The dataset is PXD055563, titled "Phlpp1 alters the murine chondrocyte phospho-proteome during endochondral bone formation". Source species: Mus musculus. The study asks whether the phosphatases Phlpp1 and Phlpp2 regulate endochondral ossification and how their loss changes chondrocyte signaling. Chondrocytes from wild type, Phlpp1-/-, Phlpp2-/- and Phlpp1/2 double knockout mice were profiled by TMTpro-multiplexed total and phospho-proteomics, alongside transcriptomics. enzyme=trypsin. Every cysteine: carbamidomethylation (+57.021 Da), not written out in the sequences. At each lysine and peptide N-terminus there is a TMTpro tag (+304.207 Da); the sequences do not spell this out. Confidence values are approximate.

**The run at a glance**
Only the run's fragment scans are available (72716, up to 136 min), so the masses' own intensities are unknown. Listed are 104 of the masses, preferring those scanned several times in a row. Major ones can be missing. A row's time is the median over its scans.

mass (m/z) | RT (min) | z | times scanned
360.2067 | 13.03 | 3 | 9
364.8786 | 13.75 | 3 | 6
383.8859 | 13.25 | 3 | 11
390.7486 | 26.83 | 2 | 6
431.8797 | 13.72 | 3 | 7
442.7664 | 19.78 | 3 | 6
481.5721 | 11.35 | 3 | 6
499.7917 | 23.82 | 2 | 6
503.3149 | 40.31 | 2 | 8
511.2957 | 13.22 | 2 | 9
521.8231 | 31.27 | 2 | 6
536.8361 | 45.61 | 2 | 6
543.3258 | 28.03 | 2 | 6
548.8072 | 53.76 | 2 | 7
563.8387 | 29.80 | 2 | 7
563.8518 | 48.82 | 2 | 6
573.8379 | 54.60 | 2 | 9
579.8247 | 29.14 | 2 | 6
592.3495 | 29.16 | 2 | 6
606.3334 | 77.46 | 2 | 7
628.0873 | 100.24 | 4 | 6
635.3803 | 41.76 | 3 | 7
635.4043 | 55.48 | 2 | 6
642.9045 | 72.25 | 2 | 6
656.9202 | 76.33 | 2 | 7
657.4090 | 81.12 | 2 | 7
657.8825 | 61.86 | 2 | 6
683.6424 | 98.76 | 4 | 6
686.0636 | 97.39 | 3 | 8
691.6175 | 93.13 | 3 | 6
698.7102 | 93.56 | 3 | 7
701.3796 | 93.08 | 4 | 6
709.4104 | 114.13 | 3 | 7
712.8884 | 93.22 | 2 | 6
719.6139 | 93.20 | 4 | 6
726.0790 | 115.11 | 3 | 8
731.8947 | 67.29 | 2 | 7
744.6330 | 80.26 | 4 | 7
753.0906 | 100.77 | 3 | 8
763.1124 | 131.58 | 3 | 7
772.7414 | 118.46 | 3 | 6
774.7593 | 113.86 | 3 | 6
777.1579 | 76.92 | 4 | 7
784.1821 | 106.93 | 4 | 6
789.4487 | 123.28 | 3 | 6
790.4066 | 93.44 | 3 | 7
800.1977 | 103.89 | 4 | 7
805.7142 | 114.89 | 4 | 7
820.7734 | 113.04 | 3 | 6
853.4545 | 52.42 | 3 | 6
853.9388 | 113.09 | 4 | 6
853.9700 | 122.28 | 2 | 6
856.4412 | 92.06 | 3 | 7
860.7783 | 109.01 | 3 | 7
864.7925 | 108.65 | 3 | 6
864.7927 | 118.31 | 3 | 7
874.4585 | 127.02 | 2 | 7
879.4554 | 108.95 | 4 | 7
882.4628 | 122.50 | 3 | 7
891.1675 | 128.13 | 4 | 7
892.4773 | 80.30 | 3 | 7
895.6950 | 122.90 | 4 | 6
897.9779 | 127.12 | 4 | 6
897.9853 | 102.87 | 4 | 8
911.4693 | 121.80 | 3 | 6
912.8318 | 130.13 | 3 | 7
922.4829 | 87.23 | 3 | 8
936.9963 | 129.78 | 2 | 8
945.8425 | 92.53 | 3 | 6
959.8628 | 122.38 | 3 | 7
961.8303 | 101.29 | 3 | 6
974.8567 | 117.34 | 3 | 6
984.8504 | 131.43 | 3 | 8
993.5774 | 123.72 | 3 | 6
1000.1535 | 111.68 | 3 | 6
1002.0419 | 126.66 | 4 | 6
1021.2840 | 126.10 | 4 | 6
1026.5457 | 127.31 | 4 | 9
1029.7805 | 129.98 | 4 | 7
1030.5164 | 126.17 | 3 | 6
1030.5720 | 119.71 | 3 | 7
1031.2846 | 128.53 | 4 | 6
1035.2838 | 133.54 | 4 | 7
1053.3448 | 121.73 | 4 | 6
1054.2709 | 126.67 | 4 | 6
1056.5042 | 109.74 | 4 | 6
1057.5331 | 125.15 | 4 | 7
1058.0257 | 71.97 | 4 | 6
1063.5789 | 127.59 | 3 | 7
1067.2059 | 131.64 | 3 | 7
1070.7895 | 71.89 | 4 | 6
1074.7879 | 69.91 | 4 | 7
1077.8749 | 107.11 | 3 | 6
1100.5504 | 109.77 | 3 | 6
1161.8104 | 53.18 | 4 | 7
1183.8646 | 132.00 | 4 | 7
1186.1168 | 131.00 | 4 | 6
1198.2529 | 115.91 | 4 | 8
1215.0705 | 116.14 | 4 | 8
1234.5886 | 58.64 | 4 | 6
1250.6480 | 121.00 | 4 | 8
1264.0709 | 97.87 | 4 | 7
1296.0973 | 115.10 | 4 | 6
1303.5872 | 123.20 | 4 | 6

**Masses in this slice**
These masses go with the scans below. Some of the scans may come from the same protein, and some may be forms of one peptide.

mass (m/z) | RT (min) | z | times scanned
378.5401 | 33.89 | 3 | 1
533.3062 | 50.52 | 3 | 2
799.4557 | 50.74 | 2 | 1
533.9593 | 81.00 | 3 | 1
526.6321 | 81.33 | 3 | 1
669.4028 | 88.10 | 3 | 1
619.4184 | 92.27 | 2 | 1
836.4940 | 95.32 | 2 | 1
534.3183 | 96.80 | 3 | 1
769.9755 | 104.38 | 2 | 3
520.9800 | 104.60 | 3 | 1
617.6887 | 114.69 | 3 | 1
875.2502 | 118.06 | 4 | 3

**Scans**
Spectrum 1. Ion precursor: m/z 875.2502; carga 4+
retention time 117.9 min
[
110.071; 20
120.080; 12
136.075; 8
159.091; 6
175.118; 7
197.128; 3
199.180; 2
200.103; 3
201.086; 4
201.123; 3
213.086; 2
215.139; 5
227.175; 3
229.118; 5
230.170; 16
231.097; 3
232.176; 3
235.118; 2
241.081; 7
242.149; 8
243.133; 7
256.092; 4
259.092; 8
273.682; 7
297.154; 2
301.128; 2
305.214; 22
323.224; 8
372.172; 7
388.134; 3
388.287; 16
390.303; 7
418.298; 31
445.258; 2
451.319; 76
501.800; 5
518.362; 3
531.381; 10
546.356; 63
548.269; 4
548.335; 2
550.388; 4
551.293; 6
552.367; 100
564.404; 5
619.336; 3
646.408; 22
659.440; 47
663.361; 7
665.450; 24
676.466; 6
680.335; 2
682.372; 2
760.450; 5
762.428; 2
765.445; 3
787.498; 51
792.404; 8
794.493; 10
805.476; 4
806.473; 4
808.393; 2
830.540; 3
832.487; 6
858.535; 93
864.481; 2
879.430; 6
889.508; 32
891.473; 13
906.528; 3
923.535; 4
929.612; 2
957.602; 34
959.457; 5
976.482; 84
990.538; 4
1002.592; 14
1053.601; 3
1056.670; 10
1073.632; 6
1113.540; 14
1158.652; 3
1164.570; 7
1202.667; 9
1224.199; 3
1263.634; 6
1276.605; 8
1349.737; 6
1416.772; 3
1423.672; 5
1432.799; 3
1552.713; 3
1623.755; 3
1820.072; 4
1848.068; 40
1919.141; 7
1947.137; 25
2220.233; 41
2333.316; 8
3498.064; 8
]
Ranked matches:
#1 MSRPLITRSPASPLNNQGIPTPAQ[Deamidated]LTK (confidence 0.45)
#2 MSRPLITRSPASPLNN[Deamidated]QGIPTPAQLTK (confidence 0.05)
#3 MSRPLITRSPASPLN[Deamidated]NQGIPTPAQLTK (confidence 0.05)
Protein: BTB/POZ domain-containing protein KCTD1 (Kctd1, Q5M956), if the peptide is right
Annotation for the leading candidate: 451.319 [y1], 552.367 [y2], 665.450 [y3], 794.493 [y4], 445.258 [b5++], 501.800 [b6++], 906.528 [b14++], 305.214 [tag ion]

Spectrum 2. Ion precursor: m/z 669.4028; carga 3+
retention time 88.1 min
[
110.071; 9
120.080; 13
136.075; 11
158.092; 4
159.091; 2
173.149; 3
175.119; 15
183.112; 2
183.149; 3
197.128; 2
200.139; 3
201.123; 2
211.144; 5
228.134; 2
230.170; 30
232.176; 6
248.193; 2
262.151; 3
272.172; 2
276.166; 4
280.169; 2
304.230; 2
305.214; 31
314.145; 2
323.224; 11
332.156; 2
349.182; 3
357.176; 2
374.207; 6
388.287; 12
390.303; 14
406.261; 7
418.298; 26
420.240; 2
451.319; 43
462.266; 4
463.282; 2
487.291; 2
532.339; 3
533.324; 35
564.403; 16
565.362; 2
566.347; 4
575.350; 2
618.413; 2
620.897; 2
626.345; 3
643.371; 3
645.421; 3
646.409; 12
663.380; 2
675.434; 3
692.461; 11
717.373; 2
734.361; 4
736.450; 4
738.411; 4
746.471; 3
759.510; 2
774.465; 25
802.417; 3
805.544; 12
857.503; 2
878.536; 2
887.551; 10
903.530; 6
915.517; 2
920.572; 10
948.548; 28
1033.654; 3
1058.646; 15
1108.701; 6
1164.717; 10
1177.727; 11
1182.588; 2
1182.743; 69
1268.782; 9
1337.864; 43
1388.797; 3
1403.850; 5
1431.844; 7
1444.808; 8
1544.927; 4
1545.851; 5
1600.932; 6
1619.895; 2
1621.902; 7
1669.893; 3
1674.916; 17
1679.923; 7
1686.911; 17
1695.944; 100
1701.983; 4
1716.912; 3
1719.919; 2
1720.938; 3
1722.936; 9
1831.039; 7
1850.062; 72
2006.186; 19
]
Ranked matches:
#1 TGYKPLYILSSR (confidence 0.90)
Protein: Glucosidase 2 subunit beta (Prkcsh, O08795)
Annotation: 175.119 [y1], 262.151 [y2], 349.182 [y3], 462.266 [y4], 575.350 [y5], 738.411 [y6], 948.548 [y8], 1600.932 [y11], 406.261 [b1], 463.282 [b2], 626.345 [b3], 1058.646 [b4], 1268.782 [b6], 1431.844 [b7], 1544.927 [b8], 158.092 [y1-NH3], 332.156 [y3-NH3], 1403.850 [a7], 2006.186 [prec], 136.075 [Imm-Y], 305.214 [tag ion]

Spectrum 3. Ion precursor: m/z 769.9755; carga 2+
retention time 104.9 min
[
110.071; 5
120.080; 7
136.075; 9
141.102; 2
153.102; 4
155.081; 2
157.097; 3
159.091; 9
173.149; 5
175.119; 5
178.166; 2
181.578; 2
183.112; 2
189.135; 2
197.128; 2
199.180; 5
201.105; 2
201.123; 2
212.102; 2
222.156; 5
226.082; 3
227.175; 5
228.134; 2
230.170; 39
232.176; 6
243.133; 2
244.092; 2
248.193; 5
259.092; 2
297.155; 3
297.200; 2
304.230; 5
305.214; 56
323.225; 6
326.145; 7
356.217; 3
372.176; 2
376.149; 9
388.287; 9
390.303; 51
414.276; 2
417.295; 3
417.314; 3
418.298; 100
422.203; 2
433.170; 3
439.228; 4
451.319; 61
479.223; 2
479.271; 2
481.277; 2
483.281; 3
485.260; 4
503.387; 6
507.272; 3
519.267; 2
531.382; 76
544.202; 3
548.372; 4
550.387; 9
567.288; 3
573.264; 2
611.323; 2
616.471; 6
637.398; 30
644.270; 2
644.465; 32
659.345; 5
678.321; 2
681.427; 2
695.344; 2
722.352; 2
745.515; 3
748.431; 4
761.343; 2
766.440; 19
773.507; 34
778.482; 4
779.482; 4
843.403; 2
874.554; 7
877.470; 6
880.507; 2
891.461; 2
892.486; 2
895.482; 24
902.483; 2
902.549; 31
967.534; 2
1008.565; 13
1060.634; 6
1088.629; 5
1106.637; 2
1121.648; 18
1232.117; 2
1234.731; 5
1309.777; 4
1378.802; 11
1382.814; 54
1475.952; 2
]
Ranked matches:
#1 ILIEEWK (confidence 0.99)
Protein: Glucosidase 2 subunit beta (Prkcsh, O08795)
Annotation: 451.319 [y1], 637.398 [y2], 766.440 [y3], 895.482 [y4], 1008.565 [y5], 1121.648 [y6], 418.298 [b1], 531.382 [b2], 644.465 [b3], 773.507 [b4], 902.549 [b5], 1088.629 [b6], 748.431 [y3-H2O], 877.470 [y4-H2O], 390.303 [a1], 503.387 [a2], 616.471 [a3], 745.515 [a4], 874.554 [a5], 1060.634 [a6], 199.180 [internal LI-CO], 227.175 [internal LI], 243.133 [internal IE], 259.092 [internal EE], 356.217 [internal LIE], 372.176 [internal IEE], 485.260 [internal LIEE], 159.091 [Imm-W], 305.214 [tag ion]

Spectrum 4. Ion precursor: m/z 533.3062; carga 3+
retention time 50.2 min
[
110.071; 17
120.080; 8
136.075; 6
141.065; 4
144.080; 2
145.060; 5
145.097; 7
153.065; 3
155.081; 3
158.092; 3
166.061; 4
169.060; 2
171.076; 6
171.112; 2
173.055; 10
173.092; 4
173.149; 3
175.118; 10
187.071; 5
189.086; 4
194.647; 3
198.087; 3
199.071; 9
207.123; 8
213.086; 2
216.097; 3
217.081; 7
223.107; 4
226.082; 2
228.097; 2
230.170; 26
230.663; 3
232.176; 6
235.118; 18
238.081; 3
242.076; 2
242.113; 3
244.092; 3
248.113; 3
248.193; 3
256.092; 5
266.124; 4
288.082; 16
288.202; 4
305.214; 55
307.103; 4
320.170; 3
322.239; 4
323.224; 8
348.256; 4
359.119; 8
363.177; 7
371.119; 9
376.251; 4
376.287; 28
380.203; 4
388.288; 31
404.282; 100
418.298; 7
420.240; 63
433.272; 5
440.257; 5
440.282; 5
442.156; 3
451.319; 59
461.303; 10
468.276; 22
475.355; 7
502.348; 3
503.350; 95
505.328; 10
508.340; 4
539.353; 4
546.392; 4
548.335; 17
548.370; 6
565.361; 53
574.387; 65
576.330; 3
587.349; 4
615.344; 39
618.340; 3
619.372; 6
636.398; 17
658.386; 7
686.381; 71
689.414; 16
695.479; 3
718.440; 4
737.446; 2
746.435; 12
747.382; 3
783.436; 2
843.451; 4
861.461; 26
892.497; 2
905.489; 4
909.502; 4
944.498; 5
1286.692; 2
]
Ranked matches:
#1 VVAN[Deamidated]GDTANK (confidence 0.99)
Protein: Methylthioribose-1-phosphate isomerase (Mri1, Q9CQT1)
Annotation: 451.319 [y1], 565.361 [y2], 636.398 [y3], 737.446 [y4], 909.502 [y6], 404.282 [b1], 503.350 [b2], 574.387 [b3], 689.414 [b4], 746.435 [b5], 861.461 [b6], 548.335 [y2-NH3], 619.372 [y3-NH3], 843.451 [b6-H2O], 944.498 [b7-H2O], 376.287 [a1], 475.355 [a2], 546.392 [a3], 718.440 [a5], 145.060 [internal N[Deamidated]G-CO], 145.097 [internal TA-CO], 155.081 [internal TA-H2O], 171.112 [internal VA], 173.055 [internal N[Deamidated]G], 173.092 [internal TA], 187.071 [internal AN[Deamidated]], 189.086 [internal DT-CO], 199.071 [internal DT-H2O], 217.081 [internal DT], 244.092 [internal AN[Deamidated]G], 288.082 [internal N[Deamidated]GD], 359.119 [internal AN[Deamidated]GD], 305.214 [tag ion]

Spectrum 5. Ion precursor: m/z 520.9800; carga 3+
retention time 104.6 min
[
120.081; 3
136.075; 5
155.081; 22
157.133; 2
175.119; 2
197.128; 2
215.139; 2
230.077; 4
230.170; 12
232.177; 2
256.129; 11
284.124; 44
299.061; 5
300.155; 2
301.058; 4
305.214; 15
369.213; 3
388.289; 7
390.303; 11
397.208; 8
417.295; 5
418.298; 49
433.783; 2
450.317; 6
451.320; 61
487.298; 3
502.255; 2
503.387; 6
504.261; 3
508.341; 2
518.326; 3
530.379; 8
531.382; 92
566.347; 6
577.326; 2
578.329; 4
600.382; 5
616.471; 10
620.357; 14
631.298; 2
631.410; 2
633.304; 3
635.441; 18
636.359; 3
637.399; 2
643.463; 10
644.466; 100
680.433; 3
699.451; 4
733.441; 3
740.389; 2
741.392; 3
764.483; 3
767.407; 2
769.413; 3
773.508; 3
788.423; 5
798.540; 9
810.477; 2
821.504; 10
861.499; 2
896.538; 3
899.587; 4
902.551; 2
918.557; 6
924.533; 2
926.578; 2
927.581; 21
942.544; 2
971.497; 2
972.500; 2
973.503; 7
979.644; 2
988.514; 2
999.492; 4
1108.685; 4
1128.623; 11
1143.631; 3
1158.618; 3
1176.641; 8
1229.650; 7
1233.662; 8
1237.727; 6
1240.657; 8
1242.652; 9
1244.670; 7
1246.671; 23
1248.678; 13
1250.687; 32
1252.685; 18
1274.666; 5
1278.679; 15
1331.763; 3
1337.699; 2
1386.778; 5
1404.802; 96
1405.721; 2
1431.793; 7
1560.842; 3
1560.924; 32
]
Relative to scan 3, this peptide measures about 21.98 Da heavier. The peaks in common include that scan's b1, b2, b3, b4, y1 and y2. Shifted by that mass: scan 3's b5 to 924.533, y3 to 788.423, y6 to 1143.631.
Ranked matches:
#1 ILIEEWK with a sodium ion in place of a proton (+21.982 Da) (unlocalised) (confidence 0.90)
Protein: Glucosidase 2 subunit beta (Prkcsh, O08795)
Annotation: 451.320 [y1], 637.399 [y2], 788.423 [y3], 1143.631 [y6], 418.298 [b1], 531.382 [b2], 644.466 [b3], 773.508 [b4], 924.533 [b5], 390.303 [a1], 503.387 [a2], 616.471 [a3], 896.538 [a5], 1560.924 [prec], 305.214 [tag ion]

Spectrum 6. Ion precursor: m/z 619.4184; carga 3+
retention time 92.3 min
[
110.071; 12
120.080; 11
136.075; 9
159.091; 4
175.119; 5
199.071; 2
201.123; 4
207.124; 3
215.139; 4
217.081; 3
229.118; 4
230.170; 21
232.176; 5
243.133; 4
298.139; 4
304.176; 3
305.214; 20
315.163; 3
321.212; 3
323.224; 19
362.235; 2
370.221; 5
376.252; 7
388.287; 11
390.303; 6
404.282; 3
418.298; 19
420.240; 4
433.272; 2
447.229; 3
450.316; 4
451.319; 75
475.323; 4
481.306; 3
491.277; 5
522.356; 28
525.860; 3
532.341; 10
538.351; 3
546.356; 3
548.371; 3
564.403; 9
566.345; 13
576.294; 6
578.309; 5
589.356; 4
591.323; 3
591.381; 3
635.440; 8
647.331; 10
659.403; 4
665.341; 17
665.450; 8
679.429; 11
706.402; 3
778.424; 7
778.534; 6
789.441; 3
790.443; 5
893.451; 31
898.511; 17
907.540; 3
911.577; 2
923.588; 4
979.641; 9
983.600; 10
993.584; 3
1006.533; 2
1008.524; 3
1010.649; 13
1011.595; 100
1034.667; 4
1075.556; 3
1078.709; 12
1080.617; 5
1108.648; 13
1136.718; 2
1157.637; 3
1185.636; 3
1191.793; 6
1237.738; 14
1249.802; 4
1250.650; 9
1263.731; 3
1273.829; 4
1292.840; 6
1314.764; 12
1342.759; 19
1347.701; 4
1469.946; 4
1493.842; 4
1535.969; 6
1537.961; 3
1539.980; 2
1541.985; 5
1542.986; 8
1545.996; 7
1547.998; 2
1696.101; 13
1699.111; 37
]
Ranked matches:
#1 LKEVLTIK (confidence 0.99)
Protein: Zinc finger protein 830 (Znf830, Q8R1N0)
Annotation: 451.319 [y1], 564.403 [y2], 665.450 [y3], 778.534 [y4], 418.298 [b1], 979.641 [b3], 1078.709 [b4], 1191.793 [b5], 1292.840 [b6], 390.303 [a1], 305.214 [tag ion]

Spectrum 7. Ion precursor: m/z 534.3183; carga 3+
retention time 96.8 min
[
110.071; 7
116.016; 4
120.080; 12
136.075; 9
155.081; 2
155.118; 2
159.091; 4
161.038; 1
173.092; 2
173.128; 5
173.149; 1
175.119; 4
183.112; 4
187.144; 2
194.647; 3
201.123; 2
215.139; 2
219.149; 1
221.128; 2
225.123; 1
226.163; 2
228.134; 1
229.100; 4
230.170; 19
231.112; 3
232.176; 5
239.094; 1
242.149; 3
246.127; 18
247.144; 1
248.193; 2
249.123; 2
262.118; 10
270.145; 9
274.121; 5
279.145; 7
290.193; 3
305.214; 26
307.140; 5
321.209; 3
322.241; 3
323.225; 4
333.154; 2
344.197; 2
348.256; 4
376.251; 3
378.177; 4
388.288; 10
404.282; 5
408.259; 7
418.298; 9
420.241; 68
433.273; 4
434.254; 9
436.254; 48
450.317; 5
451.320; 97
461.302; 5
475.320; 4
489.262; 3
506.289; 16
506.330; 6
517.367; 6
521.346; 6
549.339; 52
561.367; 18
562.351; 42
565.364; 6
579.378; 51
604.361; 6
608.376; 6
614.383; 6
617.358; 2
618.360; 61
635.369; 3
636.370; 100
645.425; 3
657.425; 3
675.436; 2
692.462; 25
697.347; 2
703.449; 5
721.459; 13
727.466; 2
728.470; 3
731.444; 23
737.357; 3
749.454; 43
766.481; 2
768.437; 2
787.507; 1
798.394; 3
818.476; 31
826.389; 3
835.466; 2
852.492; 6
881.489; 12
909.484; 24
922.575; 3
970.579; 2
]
Ranked matches:
#1 MISLCLQK (confidence 0.99)
Protein: Serine/threonine-protein kinase OSR1 (Oxsr1, Q6P9R2)
Annotation: 451.320 [y1], 226.163 [y1++], 579.378 [y2], 290.193 [y2++], 692.462 [y3], 852.492 [y4], 436.254 [b1], 549.339 [b2], 636.370 [b3], 749.454 [b4], 909.484 [b5], 561.367 [y2-H2O], 562.351 [y2-NH3], 675.436 [y3-NH3], 835.466 [y4-NH3], 618.360 [b3-H2O], 731.444 [b4-H2O], 408.259 [a1], 521.346 [a2], 608.376 [a3], 721.459 [a4], 881.489 [a5], 173.128 [internal IS-CO], 183.112 [internal IS-H2O], 201.123 [internal IS], 242.149 [internal LQ], 246.127 [internal LC-CO], 274.121 [internal LC], 305.214 [tag ion]

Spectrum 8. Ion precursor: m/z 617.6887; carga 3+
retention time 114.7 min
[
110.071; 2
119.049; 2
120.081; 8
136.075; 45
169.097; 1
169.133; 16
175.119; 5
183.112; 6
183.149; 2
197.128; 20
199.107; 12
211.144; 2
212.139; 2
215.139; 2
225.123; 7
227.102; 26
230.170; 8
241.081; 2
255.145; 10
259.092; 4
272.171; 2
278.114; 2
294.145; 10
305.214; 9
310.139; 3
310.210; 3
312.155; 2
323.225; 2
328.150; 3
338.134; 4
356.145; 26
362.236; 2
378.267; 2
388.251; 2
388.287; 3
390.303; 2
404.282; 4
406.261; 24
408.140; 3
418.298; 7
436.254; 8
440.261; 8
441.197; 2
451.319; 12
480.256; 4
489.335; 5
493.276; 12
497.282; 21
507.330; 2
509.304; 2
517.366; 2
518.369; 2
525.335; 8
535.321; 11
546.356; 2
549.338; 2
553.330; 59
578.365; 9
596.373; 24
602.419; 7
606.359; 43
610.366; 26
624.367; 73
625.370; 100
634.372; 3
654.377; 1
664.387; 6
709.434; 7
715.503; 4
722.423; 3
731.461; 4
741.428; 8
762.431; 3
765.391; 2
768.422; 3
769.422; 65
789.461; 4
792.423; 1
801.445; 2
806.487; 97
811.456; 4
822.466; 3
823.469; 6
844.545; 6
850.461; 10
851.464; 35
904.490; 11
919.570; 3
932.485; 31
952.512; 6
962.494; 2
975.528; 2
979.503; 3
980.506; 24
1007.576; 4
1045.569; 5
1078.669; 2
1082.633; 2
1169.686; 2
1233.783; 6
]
Ranked matches:
#1 MGIYYIPVLGPAPR (confidence 0.99)
Protein: Nucleolar protein 10 (Nol10, Q5RJG1)
Annotation: 175.119 [y1], 272.171 [y2], 440.261 [y4], 497.282 [y5], 610.366 [y6], 709.434 [y7], 806.487 [y8], 919.570 [y9], 1082.633 [y10], 436.254 [b1], 493.276 [b2], 606.359 [b3], 769.422 [b4], 932.485 [b5], 1045.569 [b6], 255.145 [y2-NH3], 480.256 [y5-NH3], 789.461 [y8-NH3], 578.365 [a3], 741.428 [a4], 904.490 [a5], 310.210 [internal IPV], 535.321 [internal PVLGPA], 136.075 [Imm-Y], 305.214 [tag ion]

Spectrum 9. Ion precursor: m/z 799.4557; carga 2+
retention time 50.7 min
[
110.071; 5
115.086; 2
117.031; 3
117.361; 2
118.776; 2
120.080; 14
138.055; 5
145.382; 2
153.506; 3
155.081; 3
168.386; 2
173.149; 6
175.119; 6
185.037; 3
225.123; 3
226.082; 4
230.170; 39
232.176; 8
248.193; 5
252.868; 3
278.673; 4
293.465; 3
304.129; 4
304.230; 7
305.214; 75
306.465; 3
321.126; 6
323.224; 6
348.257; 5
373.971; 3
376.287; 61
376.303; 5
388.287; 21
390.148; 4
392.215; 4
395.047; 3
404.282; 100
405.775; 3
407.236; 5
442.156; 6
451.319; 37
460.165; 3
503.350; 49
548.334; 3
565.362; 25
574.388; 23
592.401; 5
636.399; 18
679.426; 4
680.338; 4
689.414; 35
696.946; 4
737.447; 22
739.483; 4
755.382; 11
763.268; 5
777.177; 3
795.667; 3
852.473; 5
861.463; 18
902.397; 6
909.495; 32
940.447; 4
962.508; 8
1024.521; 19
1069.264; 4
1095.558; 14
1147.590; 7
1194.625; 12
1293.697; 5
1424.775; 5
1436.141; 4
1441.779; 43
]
The same neutral mass as scan 4, at another charge. Recurring here: scan 4's b3, b4, b6, y1, y2, y3, y4 and y6.
Ranked matches:
#1 VVAN[Deamidated]GDTANK (confidence 0.99)
Protein: Methylthioribose-1-phosphate isomerase (Mri1, Q9CQT1)
Annotation: 451.319 [y1], 565.362 [y2], 636.399 [y3], 737.447 [y4], 852.473 [y5], 909.495 [y6], 1024.521 [y7], 1095.558 [y8], 1194.625 [y9], 404.282 [b1], 503.350 [b2], 574.388 [b3], 689.414 [b4], 861.463 [b6], 962.508 [b7], 1147.590 [b9], 548.334 [y2-NH3], 376.287 [a1], 305.214 [tag ion]

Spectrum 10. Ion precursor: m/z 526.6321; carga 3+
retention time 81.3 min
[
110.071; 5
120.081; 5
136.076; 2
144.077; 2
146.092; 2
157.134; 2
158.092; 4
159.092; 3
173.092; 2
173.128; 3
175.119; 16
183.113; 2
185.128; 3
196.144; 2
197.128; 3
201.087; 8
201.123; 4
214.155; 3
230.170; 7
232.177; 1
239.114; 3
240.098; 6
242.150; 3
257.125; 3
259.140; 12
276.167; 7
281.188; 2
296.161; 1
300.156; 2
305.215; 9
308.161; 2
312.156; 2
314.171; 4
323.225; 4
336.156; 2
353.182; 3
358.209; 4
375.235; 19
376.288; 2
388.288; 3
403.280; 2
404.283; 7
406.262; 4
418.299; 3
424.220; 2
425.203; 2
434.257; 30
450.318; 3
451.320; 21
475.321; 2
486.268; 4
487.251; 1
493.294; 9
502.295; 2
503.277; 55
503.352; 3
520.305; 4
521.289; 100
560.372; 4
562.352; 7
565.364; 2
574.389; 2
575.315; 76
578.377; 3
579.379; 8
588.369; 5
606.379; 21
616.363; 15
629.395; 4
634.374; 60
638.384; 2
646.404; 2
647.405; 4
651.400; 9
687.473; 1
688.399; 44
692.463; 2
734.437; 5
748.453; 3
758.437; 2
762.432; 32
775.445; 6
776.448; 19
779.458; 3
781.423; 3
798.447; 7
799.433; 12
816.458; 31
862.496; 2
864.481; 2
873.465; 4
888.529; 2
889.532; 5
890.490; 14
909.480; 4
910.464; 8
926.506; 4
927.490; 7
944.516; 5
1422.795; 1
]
Ranked matches:
#1 ESLQQLAEVTR (confidence 0.99)
Protein: Glucosidase 2 subunit beta (Prkcsh, O08795)
Annotation: 175.119 [y1], 276.167 [y2], 375.235 [y3], 575.315 [y5], 688.399 [y6], 816.458 [y7], 944.516 [y8], 434.257 [b1], 521.289 [b2], 634.374 [b3], 762.432 [b4], 890.490 [b5], 158.092 [y1-NH3], 259.140 [y2-NH3], 358.209 [y3-NH3], 486.268 [y4-H2O], 487.251 [y4-NH3], 798.447 [y7-H2O], 799.433 [y7-NH3], 926.506 [y8-H2O], 927.490 [y8-NH3], 503.277 [b2-H2O], 616.363 [b3-H2O], 873.465 [b5-NH3], 406.262 [a1], 493.294 [a2], 606.379 [a3], 734.437 [a4], 862.496 [a5], 157.134 [internal LA-CO], 173.092 [internal AE-CO], 173.128 [internal SL-CO], 183.113 [internal SL-H2O], 185.128 [internal LA], 201.087 [internal AE], 201.123 [internal SL], 214.155 [internal LQ-CO], 242.150 [internal LQ], 257.125 [internal QQ], 296.161 [internal LAE-H2O], 300.156 [internal AEV], 314.171 [internal LAE], 305.215 [tag ion]

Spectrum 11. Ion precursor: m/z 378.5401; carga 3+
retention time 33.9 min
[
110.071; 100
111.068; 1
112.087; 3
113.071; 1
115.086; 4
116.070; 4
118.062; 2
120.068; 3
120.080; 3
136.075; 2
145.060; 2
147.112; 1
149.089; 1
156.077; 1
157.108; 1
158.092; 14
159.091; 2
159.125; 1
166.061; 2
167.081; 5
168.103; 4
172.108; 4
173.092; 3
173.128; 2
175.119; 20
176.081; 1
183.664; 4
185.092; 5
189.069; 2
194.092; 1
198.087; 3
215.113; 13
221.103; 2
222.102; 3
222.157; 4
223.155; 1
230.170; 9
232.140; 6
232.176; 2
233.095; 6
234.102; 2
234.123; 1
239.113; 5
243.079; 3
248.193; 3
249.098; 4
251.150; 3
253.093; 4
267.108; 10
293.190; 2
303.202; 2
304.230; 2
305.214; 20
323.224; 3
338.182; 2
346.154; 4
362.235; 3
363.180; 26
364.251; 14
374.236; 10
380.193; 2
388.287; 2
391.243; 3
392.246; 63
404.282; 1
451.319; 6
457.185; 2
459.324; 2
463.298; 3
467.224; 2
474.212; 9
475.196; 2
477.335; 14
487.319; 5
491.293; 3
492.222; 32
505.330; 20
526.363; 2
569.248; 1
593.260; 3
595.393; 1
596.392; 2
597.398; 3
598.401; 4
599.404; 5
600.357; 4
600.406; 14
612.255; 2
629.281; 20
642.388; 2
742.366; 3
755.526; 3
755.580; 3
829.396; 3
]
Ranked matches:
#1 SLHEMGR (confidence 0.99)
Protein: Methylthioribose-1-phosphate isomerase (Mri1, Q9CQT1)
Annotation: 175.119 [y1], 232.140 [y2], 363.180 [y3], 492.222 [y4], 629.281 [y5], 742.366 [y6], 392.246 [b1], 505.330 [b2], 642.388 [b3], 157.108 [y1-H2O], 158.092 [y1-NH3], 215.113 [y2-NH3], 346.154 [y3-NH3], 474.212 [y4-H2O], 475.196 [y4-NH3], 612.255 [y5-NH3], 487.319 [b2-H2O], 364.251 [a1], 477.335 [a2], 189.069 [internal MG], 223.155 [internal LH-CO], 239.113 [internal HE-CO], 249.098 [internal HE-H2O], 251.150 [internal LH], 267.108 [internal HE], 380.193 [internal LHE], 110.071 [Imm-H], 112.087 [Imm-R-NH3], 305.214 [tag ion]

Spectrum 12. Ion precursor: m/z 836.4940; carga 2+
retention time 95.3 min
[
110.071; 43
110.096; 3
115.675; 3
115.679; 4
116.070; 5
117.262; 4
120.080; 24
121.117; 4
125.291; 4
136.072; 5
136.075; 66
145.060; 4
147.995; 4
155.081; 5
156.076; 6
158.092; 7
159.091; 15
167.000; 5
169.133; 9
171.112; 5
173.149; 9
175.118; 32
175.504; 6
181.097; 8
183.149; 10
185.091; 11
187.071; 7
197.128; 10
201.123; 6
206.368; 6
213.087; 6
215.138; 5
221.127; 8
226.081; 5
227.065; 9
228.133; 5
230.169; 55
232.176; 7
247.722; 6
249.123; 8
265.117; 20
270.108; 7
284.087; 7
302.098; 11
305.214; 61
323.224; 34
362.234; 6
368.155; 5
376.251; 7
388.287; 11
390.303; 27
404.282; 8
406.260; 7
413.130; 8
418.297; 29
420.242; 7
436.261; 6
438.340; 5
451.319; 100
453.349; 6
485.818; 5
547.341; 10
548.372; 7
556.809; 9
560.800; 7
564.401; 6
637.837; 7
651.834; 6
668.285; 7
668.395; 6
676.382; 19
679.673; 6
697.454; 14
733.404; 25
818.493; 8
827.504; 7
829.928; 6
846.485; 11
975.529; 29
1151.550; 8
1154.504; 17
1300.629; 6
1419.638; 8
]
Ranked matches:
#1 IEEGIEFVK (confidence 0.98)
Protein: Peptidylprolyl isomerase domain and WD repeat-containing protein 1 (Ppwd1, Q8CEC6)
Annotation: 451.319 [y1], 697.454 [y3], 418.297 [b1], 547.341 [b2], 676.382 [b3], 733.404 [b4], 846.485 [b5], 975.529 [b6], 390.303 [a1], 818.493 [a5], 120.080 [Imm-F], 305.214 [tag ion]

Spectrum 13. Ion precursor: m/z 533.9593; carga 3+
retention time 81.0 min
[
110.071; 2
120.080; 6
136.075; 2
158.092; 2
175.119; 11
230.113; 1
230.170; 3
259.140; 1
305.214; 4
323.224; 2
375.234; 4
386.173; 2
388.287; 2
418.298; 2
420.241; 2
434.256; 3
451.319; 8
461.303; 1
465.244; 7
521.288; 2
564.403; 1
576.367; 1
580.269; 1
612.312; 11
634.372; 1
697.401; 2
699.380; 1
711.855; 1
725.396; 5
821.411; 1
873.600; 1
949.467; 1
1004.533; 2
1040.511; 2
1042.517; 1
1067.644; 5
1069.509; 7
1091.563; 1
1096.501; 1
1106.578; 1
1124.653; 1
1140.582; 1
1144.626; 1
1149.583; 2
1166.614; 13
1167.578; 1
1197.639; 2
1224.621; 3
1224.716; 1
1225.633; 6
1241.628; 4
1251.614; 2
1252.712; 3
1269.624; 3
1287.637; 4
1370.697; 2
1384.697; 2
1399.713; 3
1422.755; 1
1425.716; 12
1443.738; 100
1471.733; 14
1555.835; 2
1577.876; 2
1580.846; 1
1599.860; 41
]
Ranked matches:
#1 ESLQQLAEVTR plus a sodium ion in place of a proton (+21.982 Da), site not determined (confidence 0.40)
Protein: Glucosidase 2 subunit beta (Prkcsh, O08795), if the peptide is right
Annotation: 175.119 [y1], 375.234 [y3], 1166.614 [y10], 434.256 [b1], 521.288 [b2], 634.372 [b3], 1225.633 [b8], 158.092 [y1-NH3], 259.140 [y2-NH3], 580.269 [y5-NH3], 821.411 [y7-NH3], 949.467 [y8-NH3], 1149.583 [y10-NH3], 1197.639 [a8], 1599.860 [prec], 305.214 [tag ion]

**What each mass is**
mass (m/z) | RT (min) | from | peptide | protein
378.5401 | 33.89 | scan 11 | SLHEMGR | Mri1
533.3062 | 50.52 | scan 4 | VVAN[Deamidated]GDTANK | Mri1
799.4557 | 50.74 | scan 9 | VVAN[Deamidated]GDTANK | Mri1
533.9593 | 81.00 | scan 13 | ESLQQLAEVTR with a sodium ion in place of a proton (+21.982 Da); the site is not settled (only a guess) | Prkcsh, if the peptide is right
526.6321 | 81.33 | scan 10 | ESLQQLAEVTR | Prkcsh
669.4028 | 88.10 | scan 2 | TGYKPLYILSSR | Prkcsh
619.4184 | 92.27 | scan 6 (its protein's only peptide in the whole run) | LKEVLTIK | Znf830 (rests on one peptide)
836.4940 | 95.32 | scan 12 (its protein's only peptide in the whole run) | IEEGIEFVK | Ppwd1 (rests on one peptide)
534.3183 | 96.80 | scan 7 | MISLCLQK | Oxsr1
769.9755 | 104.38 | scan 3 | ILIEEWK | Prkcsh
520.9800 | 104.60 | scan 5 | ILIEEWK plus a sodium ion in place of a proton (+21.982 Da), site not determined | Prkcsh
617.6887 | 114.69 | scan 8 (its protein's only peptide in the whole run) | MGIYYIPVLGPAPR | Nol10 (rests on one peptide)
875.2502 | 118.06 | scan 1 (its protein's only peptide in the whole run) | MSRPLITRSPASPLNNQGIPTPAQ[Deamidated]LTK (only a guess) | Kctd1, if the peptide is right (rests on one peptide)

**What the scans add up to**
- Scans 2, 3, 5 and 10: 3 peptides of Glucosidase 2 subunit beta (Prkcsh, O08795). These scans cover residues 80-91, 125-135 and 143-149 of its 521 residues. Scan 13 may belong here too.
- Scans 4, 9 and 11: 2 peptides of Methylthioribose-1-phosphate isomerase (Mri1, Q9CQT1). These scans cover residues 187-193 and 250-259 of its 369 residues.